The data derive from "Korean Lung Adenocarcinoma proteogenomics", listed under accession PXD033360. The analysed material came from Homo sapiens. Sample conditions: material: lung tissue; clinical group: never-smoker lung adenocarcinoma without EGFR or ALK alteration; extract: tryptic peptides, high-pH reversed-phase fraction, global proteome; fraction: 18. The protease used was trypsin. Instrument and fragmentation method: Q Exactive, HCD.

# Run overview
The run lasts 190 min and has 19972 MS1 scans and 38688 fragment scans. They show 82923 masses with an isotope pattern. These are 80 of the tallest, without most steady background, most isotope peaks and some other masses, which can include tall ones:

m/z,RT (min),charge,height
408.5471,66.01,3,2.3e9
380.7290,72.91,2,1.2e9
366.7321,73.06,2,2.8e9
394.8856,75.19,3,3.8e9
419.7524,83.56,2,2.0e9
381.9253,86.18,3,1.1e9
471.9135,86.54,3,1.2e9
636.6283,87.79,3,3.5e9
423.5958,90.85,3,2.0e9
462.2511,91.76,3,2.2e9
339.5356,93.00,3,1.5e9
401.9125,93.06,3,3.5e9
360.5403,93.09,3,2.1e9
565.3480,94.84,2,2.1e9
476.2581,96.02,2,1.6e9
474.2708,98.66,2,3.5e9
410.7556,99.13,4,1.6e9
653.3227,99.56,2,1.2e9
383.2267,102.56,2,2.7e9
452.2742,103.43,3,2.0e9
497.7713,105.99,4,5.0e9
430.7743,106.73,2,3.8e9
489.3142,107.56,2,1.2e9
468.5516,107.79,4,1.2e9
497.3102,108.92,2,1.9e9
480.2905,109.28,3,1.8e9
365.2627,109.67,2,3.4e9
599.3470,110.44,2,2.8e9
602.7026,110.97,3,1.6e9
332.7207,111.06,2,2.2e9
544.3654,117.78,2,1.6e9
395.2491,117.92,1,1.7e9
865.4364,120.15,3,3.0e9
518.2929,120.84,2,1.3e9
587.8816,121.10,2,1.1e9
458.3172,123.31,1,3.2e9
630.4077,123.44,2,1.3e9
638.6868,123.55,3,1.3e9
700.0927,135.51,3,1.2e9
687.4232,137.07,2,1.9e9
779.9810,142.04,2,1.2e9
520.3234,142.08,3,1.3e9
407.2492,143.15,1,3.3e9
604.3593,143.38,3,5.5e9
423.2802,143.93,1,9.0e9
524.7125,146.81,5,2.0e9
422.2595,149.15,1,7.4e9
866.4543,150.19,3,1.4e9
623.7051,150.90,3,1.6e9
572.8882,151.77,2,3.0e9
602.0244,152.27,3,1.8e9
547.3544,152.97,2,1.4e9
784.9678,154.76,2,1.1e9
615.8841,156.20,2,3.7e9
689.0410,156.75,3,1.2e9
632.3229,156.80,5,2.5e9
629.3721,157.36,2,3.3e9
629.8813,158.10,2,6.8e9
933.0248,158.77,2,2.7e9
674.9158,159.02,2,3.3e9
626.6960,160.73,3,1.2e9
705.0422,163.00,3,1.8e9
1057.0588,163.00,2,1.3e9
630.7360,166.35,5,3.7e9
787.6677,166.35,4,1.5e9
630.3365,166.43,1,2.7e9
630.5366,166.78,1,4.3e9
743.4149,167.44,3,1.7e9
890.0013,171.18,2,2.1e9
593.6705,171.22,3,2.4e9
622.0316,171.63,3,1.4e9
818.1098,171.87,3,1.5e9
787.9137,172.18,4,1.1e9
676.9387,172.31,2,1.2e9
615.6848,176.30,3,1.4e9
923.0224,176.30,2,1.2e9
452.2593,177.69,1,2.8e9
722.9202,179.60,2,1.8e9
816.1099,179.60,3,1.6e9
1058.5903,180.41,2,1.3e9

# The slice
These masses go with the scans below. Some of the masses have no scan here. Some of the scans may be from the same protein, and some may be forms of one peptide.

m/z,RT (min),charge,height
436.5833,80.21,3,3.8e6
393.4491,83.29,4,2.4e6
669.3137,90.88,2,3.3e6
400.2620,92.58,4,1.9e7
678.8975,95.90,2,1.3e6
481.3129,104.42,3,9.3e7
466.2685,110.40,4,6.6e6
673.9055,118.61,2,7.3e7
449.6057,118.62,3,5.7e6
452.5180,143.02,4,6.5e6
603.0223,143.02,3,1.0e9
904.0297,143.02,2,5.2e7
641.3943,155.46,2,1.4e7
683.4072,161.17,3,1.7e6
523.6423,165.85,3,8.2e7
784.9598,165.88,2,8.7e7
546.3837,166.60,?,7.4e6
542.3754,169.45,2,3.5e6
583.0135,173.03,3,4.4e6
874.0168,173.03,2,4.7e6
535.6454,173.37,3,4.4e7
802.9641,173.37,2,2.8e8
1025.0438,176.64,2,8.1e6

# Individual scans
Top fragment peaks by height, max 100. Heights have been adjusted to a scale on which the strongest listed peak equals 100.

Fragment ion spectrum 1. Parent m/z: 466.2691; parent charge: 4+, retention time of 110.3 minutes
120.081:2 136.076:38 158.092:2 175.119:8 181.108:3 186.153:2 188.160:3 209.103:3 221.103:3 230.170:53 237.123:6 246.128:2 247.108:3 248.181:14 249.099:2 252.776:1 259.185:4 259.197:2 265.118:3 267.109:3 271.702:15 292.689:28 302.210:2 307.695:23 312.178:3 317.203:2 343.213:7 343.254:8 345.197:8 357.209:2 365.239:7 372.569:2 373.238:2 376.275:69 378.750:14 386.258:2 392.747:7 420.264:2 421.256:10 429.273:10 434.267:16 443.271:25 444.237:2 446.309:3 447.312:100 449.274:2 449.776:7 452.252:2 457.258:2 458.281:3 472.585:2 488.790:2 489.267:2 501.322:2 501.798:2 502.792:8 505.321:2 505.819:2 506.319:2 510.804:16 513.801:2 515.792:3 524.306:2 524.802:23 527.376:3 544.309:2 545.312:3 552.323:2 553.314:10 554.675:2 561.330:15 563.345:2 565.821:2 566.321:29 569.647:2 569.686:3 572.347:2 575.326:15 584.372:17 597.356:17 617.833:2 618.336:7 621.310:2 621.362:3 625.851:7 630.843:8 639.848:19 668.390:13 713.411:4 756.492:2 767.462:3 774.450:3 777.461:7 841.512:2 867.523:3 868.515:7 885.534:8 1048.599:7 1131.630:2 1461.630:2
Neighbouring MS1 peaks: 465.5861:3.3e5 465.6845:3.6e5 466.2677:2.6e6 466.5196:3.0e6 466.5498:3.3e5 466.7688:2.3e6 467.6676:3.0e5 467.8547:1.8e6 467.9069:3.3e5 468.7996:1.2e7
Peptide call: (+229.16)-IRDAVTYTEHAK(+229.16) [0.99]
Identified fragments: {"136.076": "imm. Y", "181.108": "int. HA-CO", "209.103": "int. HA", "230.170": "intact tag", "237.123": "int. TY-CO", "247.108": "int. TY-H2O", "249.099": "int. EH-H2O", "265.118": "int. TY", "267.109": "int. EH", "292.689": "y3++", "307.695": "b3++", "343.213": "b4++", "343.254": "b1", "357.209": "y4++", "376.275": "y1", "392.747": "b5++", "434.267": "b6-H2O++", "443.271": "b6++", "447.312": "y2", "472.585": "b10+++", "489.267": "y6++", "515.792": "b7-H2O++", "524.802": "b7++", "566.321": "b8-H2O++", "575.326": "b8++", "584.372": "y3", "597.356": "b3-NH3", "630.843": "b9-H2O++", "639.848": "b9++", "668.390": "b4-NH3", "713.411": "y4", "767.462": "b5-NH3", "867.523": "b6-H2O", "868.515": "b6-NH3", "885.534": "b6", "1048.599": "b7", "1131.630": "b8-H2O"}

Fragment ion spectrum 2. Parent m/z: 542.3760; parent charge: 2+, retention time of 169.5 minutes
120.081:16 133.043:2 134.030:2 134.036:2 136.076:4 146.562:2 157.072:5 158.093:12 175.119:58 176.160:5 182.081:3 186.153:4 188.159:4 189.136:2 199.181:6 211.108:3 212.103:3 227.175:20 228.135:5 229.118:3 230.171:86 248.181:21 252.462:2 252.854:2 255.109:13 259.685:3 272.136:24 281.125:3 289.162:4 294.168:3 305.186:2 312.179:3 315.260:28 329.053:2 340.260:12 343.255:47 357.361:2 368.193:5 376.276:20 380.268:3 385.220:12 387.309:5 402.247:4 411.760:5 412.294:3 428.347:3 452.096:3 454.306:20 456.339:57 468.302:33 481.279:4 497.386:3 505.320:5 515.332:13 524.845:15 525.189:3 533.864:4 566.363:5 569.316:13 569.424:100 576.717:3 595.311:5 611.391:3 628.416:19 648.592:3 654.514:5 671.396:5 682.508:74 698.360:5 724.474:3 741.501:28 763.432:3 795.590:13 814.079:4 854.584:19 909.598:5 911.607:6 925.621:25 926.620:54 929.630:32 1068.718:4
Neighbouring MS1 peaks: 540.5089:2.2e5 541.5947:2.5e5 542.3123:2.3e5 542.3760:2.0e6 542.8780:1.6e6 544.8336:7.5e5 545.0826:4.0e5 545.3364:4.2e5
Peptide call: (+229.16)-LLLLLNR [0.50]; or (+229.16)-ILLLLNR [0.50]
These differ only by I and L, which have the same mass.
Identified fragments (best match): {"158.093": "y1-NH3", "175.119": "y1", "199.181": "int. LL-CO", "227.175": "int. LL", "228.135": "int. LN", "230.171": "intact tag", "272.136": "y2-NH3", "289.162": "y2", "315.260": "a1", "340.260": "int. LLL", "343.255": "b1", "385.220": "y3-NH3", "402.247": "y3", "428.347": "a2", "454.306": "int. LLLN", "456.339": "b2", "515.332": "y4", "533.864": "precursor-NH3++", "569.424": "b3", "611.391": "y5-NH3", "628.416": "y5", "654.514": "a4", "682.508": "b4", "724.474": "y6-NH3", "741.501": "y6", "795.590": "b5"}

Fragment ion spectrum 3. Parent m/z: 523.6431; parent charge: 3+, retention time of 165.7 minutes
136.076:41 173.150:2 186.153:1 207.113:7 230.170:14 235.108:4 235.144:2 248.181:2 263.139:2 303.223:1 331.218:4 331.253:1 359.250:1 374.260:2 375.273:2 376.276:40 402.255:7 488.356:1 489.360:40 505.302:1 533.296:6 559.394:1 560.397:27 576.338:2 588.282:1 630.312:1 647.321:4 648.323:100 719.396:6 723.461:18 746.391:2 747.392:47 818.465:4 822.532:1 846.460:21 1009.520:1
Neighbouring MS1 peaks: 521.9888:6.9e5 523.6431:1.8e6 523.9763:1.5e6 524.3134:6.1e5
Peptide call: (+229.16)-TAMDVVYALK(+229.16) [0.99]
Identified fragments: {"136.076": "imm. Y", "207.113": "int. YA-CO", "230.170": "intact tag", "235.108": "int. YA", "235.144": "int. VY-CO", "263.139": "int. VY", "303.223": "a1", "331.218": "b1", "359.250": "y1-NH3", "374.260": "a2", "376.276": "y1", "402.255": "b2", "489.360": "y2", "505.302": "a3", "533.296": "b3", "560.397": "y3", "630.312": "b4-H2O", "648.323": "b4", "719.396": "a5", "723.461": "y4", "747.392": "b5", "818.465": "a6", "822.532": "y5", "846.460": "b6", "1009.520": "b7"}

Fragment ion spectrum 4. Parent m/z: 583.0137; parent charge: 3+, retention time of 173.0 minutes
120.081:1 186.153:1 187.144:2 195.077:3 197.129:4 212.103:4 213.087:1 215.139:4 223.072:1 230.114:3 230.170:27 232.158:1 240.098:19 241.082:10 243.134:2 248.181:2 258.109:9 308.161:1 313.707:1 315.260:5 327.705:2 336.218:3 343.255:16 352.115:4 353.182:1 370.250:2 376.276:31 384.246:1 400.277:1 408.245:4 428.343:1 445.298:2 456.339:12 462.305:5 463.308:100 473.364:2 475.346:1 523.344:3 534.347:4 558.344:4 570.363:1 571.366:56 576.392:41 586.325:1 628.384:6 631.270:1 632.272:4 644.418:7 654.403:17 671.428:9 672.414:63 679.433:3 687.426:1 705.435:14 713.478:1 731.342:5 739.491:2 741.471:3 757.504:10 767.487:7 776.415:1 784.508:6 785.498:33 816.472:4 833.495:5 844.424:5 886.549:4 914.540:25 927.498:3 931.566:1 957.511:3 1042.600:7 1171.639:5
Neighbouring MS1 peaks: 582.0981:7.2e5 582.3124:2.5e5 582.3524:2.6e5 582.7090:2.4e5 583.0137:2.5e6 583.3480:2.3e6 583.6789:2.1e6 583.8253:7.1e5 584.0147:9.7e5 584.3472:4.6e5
Peptide call: (+229.16)-LLDTLEQEISK(+229.16) [0.99]
Identified fragments: {"187.144": "int. TL-CO", "197.129": "int. TL-H2O", "215.139": "int. TL", "230.114": "int. EQ-CO", "230.170": "intact tag", "232.158": "y2++", "240.098": "int. EQ-H2O", "243.134": "int. LE", "258.109": "int. EQ", "315.260": "a1", "343.255": "b1", "376.276": "y1", "408.245": "y5-H2O++", "428.343": "a2", "445.298": "y2-H2O", "456.339": "b2", "463.308": "y2", "571.366": "b3", "576.392": "y3", "644.418": "a4", "654.403": "b4-H2O", "672.414": "b4", "687.426": "y4-H2O", "705.435": "y4", "757.504": "a5", "767.487": "b5-H2O", "785.498": "b5", "816.472": "y5-NH3", "833.495": "y5", "886.549": "a6", "914.540": "b6", "1042.600": "b7", "1171.639": "b8"}

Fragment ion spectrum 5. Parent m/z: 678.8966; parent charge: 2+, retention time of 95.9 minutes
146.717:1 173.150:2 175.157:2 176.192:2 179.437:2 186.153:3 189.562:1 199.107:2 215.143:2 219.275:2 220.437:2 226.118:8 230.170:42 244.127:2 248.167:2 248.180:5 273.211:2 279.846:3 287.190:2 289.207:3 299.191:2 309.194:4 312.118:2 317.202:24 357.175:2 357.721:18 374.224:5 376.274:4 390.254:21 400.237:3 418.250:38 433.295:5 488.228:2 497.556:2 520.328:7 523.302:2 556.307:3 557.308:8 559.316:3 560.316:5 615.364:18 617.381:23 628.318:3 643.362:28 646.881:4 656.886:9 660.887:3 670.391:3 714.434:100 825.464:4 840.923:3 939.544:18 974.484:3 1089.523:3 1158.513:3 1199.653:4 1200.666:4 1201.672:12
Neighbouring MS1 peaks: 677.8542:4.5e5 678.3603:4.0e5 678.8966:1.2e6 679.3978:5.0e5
Peptide call: (+229.16)-STPQPPSGK(+229.16) [0.99]
Identified fragments: {"199.107": "int. TP", "226.118": "int. PQ", "230.170": "intact tag", "289.207": "a1", "309.194": "y4++", "317.202": "b1", "357.721": "y5++", "376.274": "y1", "390.254": "a2", "400.237": "b2-H2O", "418.250": "b2", "433.295": "y2", "520.328": "y3", "615.364": "a4", "617.381": "y4", "643.362": "b4", "714.434": "y5", "825.464": "y6-NH3", "939.544": "y7"}

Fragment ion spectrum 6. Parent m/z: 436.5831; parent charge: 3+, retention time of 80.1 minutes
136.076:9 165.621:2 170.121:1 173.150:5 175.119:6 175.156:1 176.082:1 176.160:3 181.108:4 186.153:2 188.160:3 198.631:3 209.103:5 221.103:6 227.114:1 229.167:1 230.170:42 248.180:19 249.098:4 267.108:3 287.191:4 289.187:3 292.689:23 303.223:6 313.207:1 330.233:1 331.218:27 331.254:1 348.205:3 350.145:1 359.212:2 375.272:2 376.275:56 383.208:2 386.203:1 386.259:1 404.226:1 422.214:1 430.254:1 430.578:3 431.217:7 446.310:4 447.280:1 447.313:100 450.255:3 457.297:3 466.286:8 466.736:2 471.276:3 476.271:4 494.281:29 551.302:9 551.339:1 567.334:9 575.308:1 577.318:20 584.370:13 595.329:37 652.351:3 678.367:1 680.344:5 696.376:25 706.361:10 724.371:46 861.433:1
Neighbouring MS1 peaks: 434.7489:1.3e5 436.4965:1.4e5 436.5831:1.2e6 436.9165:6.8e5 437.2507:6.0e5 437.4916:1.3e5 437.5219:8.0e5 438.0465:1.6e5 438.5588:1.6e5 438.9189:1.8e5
Against scan 1, the neutral mass is about 554.32 Da lighter. Recurring here: scan 1's y1, y2, y3 and y3++. Moved by the same mass: that scan's b6 to 331.218 (b1 here), b7 to 494.281 (b2 here).
Peptide call: (+229.16)-TYTEHAK(+229.16) [0.99]
Identified fragments: {"136.076": "imm. Y", "181.108": "int. HA-CO", "209.103": "int. HA", "230.170": "intact tag", "249.098": "int. EH-H2O", "267.108": "int. EH", "292.689": "y3++", "303.223": "a1", "331.218": "b1", "348.205": "y4-H2O++", "376.275": "y1", "422.214": "b5-H2O++", "430.578": "precursor-H2O+++", "431.217": "b5++", "447.313": "y2", "466.286": "a2", "466.736": "b6++", "476.271": "b2-H2O", "494.281": "b2", "567.334": "a3", "577.318": "b3-H2O", "584.370": "y3", "595.329": "b3", "696.376": "a4", "706.361": "b4-H2O", "724.371": "b4", "861.433": "b5"}

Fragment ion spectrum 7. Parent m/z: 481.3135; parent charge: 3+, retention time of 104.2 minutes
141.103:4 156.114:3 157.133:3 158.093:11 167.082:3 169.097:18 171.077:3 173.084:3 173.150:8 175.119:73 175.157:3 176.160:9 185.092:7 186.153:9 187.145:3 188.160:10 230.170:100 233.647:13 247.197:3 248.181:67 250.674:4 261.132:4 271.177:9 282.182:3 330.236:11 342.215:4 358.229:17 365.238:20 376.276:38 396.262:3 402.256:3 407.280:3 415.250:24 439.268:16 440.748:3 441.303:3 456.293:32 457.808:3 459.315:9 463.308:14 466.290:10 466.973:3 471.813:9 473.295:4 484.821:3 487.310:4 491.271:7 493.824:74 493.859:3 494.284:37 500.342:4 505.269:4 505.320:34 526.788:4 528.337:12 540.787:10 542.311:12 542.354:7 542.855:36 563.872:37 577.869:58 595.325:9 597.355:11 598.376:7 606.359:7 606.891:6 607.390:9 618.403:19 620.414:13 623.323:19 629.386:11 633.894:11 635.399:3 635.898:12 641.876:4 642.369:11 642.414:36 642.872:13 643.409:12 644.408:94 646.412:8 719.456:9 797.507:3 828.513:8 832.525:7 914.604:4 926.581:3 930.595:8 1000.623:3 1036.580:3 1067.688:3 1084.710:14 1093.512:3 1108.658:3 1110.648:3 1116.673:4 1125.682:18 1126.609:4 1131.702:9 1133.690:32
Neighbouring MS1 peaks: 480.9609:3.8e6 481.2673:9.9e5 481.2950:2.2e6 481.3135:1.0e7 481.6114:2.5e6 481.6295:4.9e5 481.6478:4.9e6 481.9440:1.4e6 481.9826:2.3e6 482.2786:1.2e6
Peptide call: (+229.16)-QGITK(+229.16)PAIR [0.99]
Identified fragments: {"158.093": "y1-NH3", "175.119": "y1", "230.170": "intact tag", "271.177": "y2-NH3", "282.182": "int. PAI", "330.236": "a1", "342.215": "y3-NH3", "358.229": "b1", "407.280": "y5++", "415.250": "b2", "439.268": "y4-NH3", "456.293": "y4", "457.808": "y6++", "484.821": "b5-H2O++", "493.824": "b5++", "500.342": "a3", "528.337": "b3", "542.354": "b6++", "542.855": "y8++", "577.869": "b7++", "629.386": "b4", "914.604": "y6", "1067.688": "y8-NH3", "1084.710": "y8"}

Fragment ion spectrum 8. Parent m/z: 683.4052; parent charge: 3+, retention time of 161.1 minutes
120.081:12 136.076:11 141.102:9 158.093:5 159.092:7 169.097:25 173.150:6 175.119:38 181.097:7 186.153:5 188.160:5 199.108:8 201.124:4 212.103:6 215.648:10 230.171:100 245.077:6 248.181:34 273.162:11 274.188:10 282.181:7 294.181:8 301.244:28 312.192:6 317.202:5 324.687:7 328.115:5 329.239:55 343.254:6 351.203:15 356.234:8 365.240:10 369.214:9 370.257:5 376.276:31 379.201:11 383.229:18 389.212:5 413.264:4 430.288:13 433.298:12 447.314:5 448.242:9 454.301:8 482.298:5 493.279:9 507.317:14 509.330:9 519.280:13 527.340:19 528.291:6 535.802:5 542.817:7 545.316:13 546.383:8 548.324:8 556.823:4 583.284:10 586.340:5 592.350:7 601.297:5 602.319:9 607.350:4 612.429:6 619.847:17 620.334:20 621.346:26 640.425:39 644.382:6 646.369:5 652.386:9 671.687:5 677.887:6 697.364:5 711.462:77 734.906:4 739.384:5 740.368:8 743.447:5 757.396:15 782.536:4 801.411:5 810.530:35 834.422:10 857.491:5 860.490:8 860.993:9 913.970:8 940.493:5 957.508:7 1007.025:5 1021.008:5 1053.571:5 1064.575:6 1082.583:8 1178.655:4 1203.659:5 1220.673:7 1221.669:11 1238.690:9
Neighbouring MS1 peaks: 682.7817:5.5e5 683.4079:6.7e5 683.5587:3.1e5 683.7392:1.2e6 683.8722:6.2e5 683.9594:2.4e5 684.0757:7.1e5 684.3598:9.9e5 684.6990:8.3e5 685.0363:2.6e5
Peptide call: (+229.16)-VPTLAVPAISLPDDVRR [0.99]
Identified fragments: {"158.093": "y1-NH3", "175.119": "y1", "215.648": "y3++", "230.171": "intact tag", "273.162": "y4++", "282.181": "int. PAI", "294.181": "int. PTL-H2O", "301.244": "a1", "312.192": "int. PTL", "328.115": "int. PDD", "329.239": "b1", "369.214": "int. PAIS", "379.201": "y6++", "383.229": "int. PTLA", "413.264": "y3-NH3", "430.288": "y3", "482.298": "int. PTLAV", "509.330": "b3-H2O", "527.340": "b3", "528.291": "y4-NH3", "535.802": "y9++", "545.316": "y4", "583.284": "int. PDDVR", "612.429": "a4", "619.847": "y11++", "640.425": "b4", "711.462": "b5", "739.384": "y6-H2O", "740.368": "y6-NH3", "757.396": "y6", "782.536": "a6", "810.530": "b6", "860.490": "y16++", "860.993": "y16++ isotope", "940.493": "y8-NH3", "957.508": "y8", "1053.571": "y9-NH3", "1220.673": "y11-H2O", "1221.669": "y11-NH3", "1238.690": "y11"}

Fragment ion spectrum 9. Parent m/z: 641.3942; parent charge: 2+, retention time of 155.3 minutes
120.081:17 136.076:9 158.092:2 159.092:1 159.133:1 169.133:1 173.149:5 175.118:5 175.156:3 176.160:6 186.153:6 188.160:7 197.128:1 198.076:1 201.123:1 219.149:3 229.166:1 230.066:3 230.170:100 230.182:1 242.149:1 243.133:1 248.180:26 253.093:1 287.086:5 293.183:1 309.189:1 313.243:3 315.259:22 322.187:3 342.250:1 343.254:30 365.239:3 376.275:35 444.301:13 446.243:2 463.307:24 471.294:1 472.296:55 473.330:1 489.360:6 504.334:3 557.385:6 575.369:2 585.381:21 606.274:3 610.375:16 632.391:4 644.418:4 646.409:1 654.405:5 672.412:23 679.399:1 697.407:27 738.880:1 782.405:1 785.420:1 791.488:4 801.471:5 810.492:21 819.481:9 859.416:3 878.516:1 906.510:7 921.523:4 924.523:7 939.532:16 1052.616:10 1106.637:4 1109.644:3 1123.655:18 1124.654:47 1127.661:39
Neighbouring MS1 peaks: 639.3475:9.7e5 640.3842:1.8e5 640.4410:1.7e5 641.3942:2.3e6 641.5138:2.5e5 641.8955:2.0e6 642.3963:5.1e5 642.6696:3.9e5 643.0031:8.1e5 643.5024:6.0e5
Peptide call: (+229.16)-LELSFSK(+229.16) [0.99]
Identified fragments: {"120.081": "imm. F", "201.123": "int. LS", "230.170": "intact tag", "243.133": "int. EL", "315.259": "a1", "343.254": "b1", "376.275": "y1", "444.301": "a2", "463.307": "y2", "472.296": "b2", "557.385": "a3", "585.381": "b3", "610.375": "y3", "632.391": "precursor-H2O++", "644.418": "a4", "654.405": "b4-H2O", "672.412": "b4", "679.399": "y4-H2O", "697.407": "y4", "791.488": "a5", "801.471": "b5-H2O", "810.492": "y5", "819.481": "b5", "878.516": "a6", "906.510": "b6", "921.523": "y6-H2O", "939.532": "y6"}

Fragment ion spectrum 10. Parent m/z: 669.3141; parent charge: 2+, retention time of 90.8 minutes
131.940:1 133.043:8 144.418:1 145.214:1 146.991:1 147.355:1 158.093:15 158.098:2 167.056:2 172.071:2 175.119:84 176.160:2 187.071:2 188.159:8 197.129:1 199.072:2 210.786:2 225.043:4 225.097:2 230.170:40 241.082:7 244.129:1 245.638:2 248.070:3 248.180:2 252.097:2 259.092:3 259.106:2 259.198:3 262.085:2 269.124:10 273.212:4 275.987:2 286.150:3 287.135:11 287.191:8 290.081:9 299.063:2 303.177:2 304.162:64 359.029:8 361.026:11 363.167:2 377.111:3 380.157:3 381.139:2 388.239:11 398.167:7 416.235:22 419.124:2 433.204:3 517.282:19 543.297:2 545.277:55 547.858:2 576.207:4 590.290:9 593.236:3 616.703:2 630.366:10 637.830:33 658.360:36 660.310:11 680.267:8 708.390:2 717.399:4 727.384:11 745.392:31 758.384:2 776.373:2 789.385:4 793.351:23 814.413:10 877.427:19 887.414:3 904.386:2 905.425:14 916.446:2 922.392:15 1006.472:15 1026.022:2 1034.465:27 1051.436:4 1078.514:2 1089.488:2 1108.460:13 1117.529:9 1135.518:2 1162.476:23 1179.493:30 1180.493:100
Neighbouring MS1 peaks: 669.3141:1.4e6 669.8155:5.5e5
Peptide call: (+229.16)-GEELSC(+57.02)EER [0.99]
Identified fragments: {"133.043": "imm. C(cam)", "158.093": "y1-NH3", "175.119": "y1", "230.170": "intact tag", "241.082": "int. EE-H2O", "248.070": "int. SC(+57.02)", "259.092": "int. EE", "259.198": "a1", "262.085": "int. C(+57.02)E-CO", "286.150": "y2-H2O", "287.135": "y2-NH3", "287.191": "b1", "290.081": "int. C(+57.02)E", "304.162": "y2", "377.111": "int. SC(+57.02)E", "388.239": "a2", "416.235": "b2", "419.124": "int. C(+57.02)EE", "433.204": "y3", "517.282": "a3", "545.277": "b3", "576.207": "y4-NH3", "593.236": "y4", "630.366": "a4", "658.360": "b4", "660.310": "precursor-H2O++", "680.267": "y5", "717.399": "a5", "727.384": "b5-H2O", "745.392": "b5", "793.351": "y6", "877.427": "a6", "887.414": "b6-H2O", "904.386": "y7-H2O", "905.425": "b6", "922.392": "y7", "1006.472": "a7", "1034.465": "b7", "1051.436": "y8"}

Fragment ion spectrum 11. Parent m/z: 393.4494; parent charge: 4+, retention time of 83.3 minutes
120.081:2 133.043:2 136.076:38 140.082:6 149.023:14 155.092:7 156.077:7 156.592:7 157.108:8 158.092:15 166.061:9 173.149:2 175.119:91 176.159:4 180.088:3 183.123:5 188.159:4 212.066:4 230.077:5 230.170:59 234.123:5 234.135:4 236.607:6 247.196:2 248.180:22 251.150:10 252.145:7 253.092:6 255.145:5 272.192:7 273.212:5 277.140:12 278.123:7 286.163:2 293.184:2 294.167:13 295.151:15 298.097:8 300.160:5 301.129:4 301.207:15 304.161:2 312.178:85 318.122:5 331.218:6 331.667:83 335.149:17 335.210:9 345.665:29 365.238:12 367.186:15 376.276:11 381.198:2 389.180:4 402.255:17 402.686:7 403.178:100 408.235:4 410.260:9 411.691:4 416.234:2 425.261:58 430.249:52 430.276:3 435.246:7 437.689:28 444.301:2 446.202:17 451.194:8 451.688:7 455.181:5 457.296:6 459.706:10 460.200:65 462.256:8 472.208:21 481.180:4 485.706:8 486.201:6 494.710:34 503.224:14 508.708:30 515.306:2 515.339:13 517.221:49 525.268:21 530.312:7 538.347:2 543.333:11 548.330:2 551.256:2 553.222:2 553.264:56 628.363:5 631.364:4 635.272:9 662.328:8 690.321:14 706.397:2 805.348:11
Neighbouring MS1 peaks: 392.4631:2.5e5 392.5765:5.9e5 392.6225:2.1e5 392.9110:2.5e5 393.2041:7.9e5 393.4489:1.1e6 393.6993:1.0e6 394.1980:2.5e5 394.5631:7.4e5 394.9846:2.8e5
Peptide call: (+229.16)-YC(+57.02)HDNNIIHR [0.99]
Identified fragments: {"133.043": "imm. C(cam)", "136.076": "imm. Y", "156.592": "y2++", "157.108": "y1-H2O", "158.092": "y1-NH3", "175.119": "y1", "230.077": "int. DN", "230.170": "intact tag", "251.150": "int. IH", "253.092": "int. HD", "294.167": "y2-H2O", "295.151": "y2-NH3", "298.097": "int. C(+57.02)H", "312.178": "y2", "345.665": "b3++", "365.238": "a1", "403.178": "b4++", "408.235": "y3-NH3", "425.261": "y3", "451.194": "b5-H2O++", "451.688": "b5-NH3++", "460.200": "b5++", "481.180": "int. HDNN", "508.708": "b6-NH3++", "517.221": "b6++", "525.268": "a2", "538.347": "y4", "553.264": "b2", "662.328": "a3", "690.321": "b3", "805.348": "b4"}

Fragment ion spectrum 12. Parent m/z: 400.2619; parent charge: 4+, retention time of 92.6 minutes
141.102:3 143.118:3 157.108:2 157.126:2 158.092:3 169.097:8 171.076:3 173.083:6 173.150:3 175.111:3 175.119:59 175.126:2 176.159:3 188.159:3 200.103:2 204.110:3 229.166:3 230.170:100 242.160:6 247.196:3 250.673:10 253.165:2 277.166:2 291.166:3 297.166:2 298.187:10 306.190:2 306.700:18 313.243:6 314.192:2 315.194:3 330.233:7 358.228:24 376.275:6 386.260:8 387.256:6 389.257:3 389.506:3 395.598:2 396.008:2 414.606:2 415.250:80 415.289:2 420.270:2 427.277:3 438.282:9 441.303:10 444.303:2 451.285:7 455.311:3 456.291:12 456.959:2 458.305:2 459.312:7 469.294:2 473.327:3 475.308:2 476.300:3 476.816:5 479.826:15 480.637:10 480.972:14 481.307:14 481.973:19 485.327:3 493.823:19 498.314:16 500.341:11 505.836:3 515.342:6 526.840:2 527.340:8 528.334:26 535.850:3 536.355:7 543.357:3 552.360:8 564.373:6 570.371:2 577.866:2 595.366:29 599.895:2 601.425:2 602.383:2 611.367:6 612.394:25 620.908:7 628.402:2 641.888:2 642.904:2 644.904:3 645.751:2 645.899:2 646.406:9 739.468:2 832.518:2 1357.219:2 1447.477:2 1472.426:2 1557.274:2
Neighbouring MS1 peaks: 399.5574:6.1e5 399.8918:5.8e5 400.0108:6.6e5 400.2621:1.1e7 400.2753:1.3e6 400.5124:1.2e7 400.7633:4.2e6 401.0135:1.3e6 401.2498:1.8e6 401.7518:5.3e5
Relative to scan 7, this peptide measures about 156.10 Da heavier. The peaks in common include that scan's b1, b2, b3, b5++, b7++ and y1. Moved by the same mass, divided by the ion's charge: scan 7's y4 to 612.394 (y5 here), y5++ to 485.327 (y6++ here), y6++ to 535.850 (y7++ here), y8++ to 620.908 (y9++ here).
Peptide call: (+229.16)-QGITK(+229.16)PAIRR [0.99]
Identified fragments: {"141.102": "int. PA-CO", "157.108": "y1-H2O", "158.092": "y1-NH3", "169.097": "int. PA", "175.119": "y1", "230.170": "intact tag", "298.187": "y5-NH3++", "306.700": "y5++", "314.192": "y2-NH3", "330.233": "a1", "358.228": "b1", "387.256": "a2", "396.008": "precursor-NH3++++", "415.250": "b2", "427.277": "y3-NH3", "438.282": "int. PAIR", "441.303": "int. TK(+229.16)-H2O", "444.303": "y3", "459.312": "int. TK(+229.16)", "475.308": "b9+++", "476.816": "y6-NH3++", "485.327": "y6++", "493.823": "b5++", "498.314": "y4-NH3", "500.341": "a3", "515.342": "y4", "527.340": "y7-NH3++", "528.334": "b3", "535.850": "y7++", "577.866": "b7++", "595.366": "y5-NH3", "611.367": "b4-H2O", "612.394": "y5", "620.908": "y9++"}

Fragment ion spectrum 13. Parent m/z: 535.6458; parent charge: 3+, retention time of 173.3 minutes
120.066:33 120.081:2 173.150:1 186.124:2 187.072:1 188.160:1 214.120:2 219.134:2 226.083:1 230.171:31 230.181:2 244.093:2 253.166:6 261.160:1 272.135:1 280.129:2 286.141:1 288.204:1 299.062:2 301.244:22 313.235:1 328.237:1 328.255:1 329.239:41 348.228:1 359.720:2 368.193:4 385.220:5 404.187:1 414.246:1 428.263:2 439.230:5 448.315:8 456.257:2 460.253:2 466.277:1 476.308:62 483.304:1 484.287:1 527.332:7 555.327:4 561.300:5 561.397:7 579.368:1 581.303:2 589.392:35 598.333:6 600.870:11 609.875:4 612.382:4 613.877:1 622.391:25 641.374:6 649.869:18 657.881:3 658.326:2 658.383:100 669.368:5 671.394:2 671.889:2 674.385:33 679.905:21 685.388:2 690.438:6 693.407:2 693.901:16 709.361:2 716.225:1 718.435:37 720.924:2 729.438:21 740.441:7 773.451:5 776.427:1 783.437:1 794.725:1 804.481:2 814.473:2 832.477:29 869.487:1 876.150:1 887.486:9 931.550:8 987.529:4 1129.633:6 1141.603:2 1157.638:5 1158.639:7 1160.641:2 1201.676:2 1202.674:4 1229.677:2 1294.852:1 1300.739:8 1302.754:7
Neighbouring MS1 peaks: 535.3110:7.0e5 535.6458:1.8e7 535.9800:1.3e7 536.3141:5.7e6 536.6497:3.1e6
Peptide call: (+229.16)-VFLENVIRDAVT [0.99]
Identified fragments: {"120.066": "y1", "120.081": "imm. F", "186.124": "int. NV-CO", "187.072": "int. DA", "214.120": "int. NV", "219.134": "y2", "226.083": "int. EN-H2O", "230.171": "intact tag", "244.093": "int. EN", "261.160": "int. FL", "272.135": "int. RD", "286.141": "int. DAV", "301.244": "a1", "329.239": "b1", "385.220": "int. IRD", "448.315": "a2", "456.257": "int. IRDA", "476.308": "b2", "483.304": "int. NVIR", "484.287": "int. VIRD", "561.300": "y5", "561.397": "a3", "589.392": "b3", "600.870": "b8++", "649.869": "b9-NH3++", "658.383": "b9++", "674.385": "y6", "685.388": "b10-NH3++", "690.438": "a4", "693.901": "b10++", "718.435": "b4", "773.451": "y7", "804.481": "a5", "814.473": "b5-H2O", "832.477": "b5", "869.487": "y8-H2O", "931.550": "b6", "1129.633": "y10"}

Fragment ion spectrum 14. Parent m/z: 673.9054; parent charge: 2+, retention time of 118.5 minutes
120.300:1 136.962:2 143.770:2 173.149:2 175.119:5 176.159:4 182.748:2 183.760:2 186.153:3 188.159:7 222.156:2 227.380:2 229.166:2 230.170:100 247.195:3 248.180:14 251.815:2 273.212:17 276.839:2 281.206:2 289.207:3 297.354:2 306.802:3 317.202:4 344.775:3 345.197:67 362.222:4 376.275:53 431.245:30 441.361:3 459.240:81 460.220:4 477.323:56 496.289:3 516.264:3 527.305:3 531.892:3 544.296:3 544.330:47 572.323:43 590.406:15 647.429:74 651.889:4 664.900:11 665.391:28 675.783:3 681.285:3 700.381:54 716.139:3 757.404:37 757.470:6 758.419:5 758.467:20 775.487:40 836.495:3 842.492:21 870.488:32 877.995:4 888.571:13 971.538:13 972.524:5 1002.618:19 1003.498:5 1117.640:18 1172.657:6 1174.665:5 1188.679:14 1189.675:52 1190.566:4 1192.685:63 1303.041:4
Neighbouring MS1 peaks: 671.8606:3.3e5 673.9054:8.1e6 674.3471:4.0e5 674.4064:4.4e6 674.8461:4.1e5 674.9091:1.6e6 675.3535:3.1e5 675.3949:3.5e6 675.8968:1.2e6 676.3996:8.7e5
Peptide call: (+229.16)-DNIQGITK(+229.16) [0.99]
Identified fragments: {"230.170": "intact tag", "317.202": "a1", "345.197": "b1", "376.275": "y1", "431.245": "a2", "459.240": "b2", "477.323": "y2", "544.330": "a3", "572.323": "b3", "590.406": "y3", "647.429": "y4", "664.900": "precursor-H2O++", "665.391": "precursor-NH3++", "700.381": "b4", "757.404": "b5", "757.470": "y5-H2O", "758.467": "y5-NH3", "775.487": "y5", "842.492": "a6", "870.488": "b6", "888.571": "y6", "971.538": "b7", "1002.618": "y7"}

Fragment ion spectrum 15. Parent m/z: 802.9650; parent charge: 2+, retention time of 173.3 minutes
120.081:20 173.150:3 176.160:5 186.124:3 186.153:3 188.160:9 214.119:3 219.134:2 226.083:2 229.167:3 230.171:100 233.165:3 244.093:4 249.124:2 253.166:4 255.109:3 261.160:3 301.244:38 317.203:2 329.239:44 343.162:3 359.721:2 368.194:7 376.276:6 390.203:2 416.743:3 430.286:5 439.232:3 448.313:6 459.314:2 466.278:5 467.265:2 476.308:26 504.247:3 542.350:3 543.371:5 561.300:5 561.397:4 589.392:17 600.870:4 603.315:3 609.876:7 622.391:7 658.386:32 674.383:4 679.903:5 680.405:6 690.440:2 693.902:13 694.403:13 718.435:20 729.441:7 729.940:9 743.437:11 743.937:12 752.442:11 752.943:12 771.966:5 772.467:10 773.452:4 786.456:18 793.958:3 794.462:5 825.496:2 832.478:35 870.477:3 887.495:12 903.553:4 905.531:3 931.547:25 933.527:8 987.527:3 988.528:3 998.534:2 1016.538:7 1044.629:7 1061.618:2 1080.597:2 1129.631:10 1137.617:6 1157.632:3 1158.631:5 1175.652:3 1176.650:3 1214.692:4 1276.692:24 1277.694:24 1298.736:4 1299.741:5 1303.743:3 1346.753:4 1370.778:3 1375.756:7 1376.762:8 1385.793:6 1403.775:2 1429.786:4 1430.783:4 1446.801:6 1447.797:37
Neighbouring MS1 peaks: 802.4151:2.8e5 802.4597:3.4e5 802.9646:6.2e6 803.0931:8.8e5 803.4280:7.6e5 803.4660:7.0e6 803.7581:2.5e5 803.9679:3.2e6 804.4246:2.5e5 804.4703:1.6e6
The same neutral mass as scan 13, in a different charge state and at about the same time. Shared peaks include scan 13's b8++, b9++, b10++, y2, y5, y6, y7 and y10.
Peptide call: (+229.16)-VFLENVIRDAVT [0.99]
Identified fragments: {"120.081": "imm. F", "186.124": "int. NV-CO", "214.119": "int. NV", "219.134": "y2", "226.083": "int. EN-H2O", "230.171": "intact tag", "233.165": "int. FL-CO", "244.093": "int. EN", "261.160": "int. FL", "301.244": "a1", "329.239": "b1", "343.162": "int. ENV", "390.203": "int. FLE", "448.313": "a2", "476.308": "b2", "504.247": "int. FLEN", "561.300": "y5", "561.397": "a3", "589.392": "b3", "600.870": "b8++", "658.386": "b9++", "674.383": "y6", "690.440": "a4", "693.902": "b10++", "694.403": "b10++ isotope", "718.435": "b4", "743.437": "b11++", "743.937": "b11++ isotope", "773.452": "y7", "793.958": "precursor-H2O++", "832.478": "b5", "870.477": "y8-NH3", "887.495": "y8", "903.553": "a6", "931.547": "b6", "998.534": "y9-H2O", "1016.538": "y9", "1044.629": "b7", "1129.631": "y10", "1276.692": "y11", "1277.694": "y11 isotope", "1298.736": "b9-NH3", "1299.741": "b9-NH3 isotope"}

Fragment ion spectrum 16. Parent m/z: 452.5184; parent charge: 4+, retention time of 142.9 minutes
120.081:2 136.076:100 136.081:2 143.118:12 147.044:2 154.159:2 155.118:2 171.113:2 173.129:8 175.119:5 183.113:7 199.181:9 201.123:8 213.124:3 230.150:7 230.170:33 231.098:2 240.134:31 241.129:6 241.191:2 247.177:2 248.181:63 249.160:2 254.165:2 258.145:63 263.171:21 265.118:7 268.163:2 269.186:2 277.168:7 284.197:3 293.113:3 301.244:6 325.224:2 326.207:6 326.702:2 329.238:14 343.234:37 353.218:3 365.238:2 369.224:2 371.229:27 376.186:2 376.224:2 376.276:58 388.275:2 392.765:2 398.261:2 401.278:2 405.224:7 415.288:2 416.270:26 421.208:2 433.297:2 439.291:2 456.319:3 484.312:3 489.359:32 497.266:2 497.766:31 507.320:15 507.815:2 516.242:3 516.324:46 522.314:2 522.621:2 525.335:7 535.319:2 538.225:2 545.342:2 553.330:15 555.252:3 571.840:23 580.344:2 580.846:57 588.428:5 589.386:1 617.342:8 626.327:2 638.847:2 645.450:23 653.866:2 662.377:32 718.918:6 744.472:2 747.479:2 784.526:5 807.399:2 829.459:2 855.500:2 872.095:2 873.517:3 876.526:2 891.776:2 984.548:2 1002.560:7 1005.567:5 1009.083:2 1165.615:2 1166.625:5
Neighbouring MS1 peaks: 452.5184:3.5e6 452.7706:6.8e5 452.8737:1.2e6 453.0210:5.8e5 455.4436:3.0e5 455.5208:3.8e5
Peptide call: ISGLIYEETRGVLK(+229.16) [0.99]
Identified fragments: {"136.076": "imm. Y", "143.118": "int. GL-CO", "171.113": "int. GL", "173.129": "a2", "183.113": "b2-H2O", "201.123": "b2", "230.150": "a3", "230.170": "intact tag", "231.098": "int. ET", "240.134": "b3-H2O", "258.145": "b3", "265.118": "int. YE-CO", "284.197": "int. GLI", "293.113": "int. YE", "343.234": "a4", "353.218": "b4-H2O", "371.229": "b4", "376.276": "y1", "392.765": "y5-NH3++", "401.278": "y5++", "456.319": "a5", "484.312": "b5", "489.359": "y2", "507.320": "y7-H2O++", "507.815": "y7-NH3++", "516.242": "int. EETR", "516.324": "y7++", "571.840": "y8-H2O++", "580.846": "y8++", "588.428": "y3", "645.450": "y4", "653.866": "y9-NH3++", "662.377": "y9++", "718.918": "y10++", "784.526": "y5-NH3"}

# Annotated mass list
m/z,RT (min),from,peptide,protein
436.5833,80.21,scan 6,(+229.16)-TYTEHAK(+229.16),H4C1
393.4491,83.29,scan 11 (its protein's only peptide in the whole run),(+229.16)-YC(+57.02)HDNNIIHR,CASK (rests on one peptide)
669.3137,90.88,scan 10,(+229.16)-GEELSC(+57.02)EER,SFN
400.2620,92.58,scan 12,(+229.16)-QGITK(+229.16)PAIRR,H4C1
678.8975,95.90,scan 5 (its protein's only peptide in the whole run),(+229.16)-STPQPPSGK(+229.16),GTF2F1 (rests on one peptide)
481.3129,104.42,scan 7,(+229.16)-QGITK(+229.16)PAIR,H4C1
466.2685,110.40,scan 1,(+229.16)-IRDAVTYTEHAK(+229.16),H4C1
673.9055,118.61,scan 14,(+229.16)-DNIQGITK(+229.16),H4C1 (or a close relative)
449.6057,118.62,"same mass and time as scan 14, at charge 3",(+229.16)-DNIQGITK(+229.16),H4C1 (or a close relative)
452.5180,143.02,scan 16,ISGLIYEETRGVLK(+229.16),H4C1
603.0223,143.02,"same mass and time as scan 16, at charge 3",ISGLIYEETRGVLK(+229.16),H4C1
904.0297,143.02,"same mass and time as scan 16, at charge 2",ISGLIYEETRGVLK(+229.16),H4C1
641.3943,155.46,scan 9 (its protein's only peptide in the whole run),(+229.16)-LELSFSK(+229.16),NMI (rests on one peptide)
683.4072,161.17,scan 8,(+229.16)-VPTLAVPAISLPDDVRR,DNMT1
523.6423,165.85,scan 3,(+229.16)-TAMDVVYALK(+229.16),H4C1
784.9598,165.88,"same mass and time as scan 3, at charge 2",(+229.16)-TAMDVVYALK(+229.16),H4C1
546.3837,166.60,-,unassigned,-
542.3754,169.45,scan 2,(+229.16)-LLLLLNR (I or L uncertain),GTF3C1 (or a close relative)
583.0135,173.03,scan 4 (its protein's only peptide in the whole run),(+229.16)-LLDTLEQEISK(+229.16),BLOC1S6 (rests on one peptide)
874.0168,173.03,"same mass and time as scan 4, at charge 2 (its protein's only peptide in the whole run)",(+229.16)-LLDTLEQEISK(+229.16),BLOC1S6 (rests on one peptide)
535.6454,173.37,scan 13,(+229.16)-VFLENVIRDAVT,H4C1
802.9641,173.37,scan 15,(+229.16)-VFLENVIRDAVT,H4C1
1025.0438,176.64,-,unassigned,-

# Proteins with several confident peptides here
- Scans 1, 3, 6, 7, 12, 13, 14, 15 and 16: 8 peptides of Histone H4 (H4C1, P62805). These scans cover residues 25-37, 47-78 and 83-92 of its 103 residues. 1 of the peptides could also come from a close relative.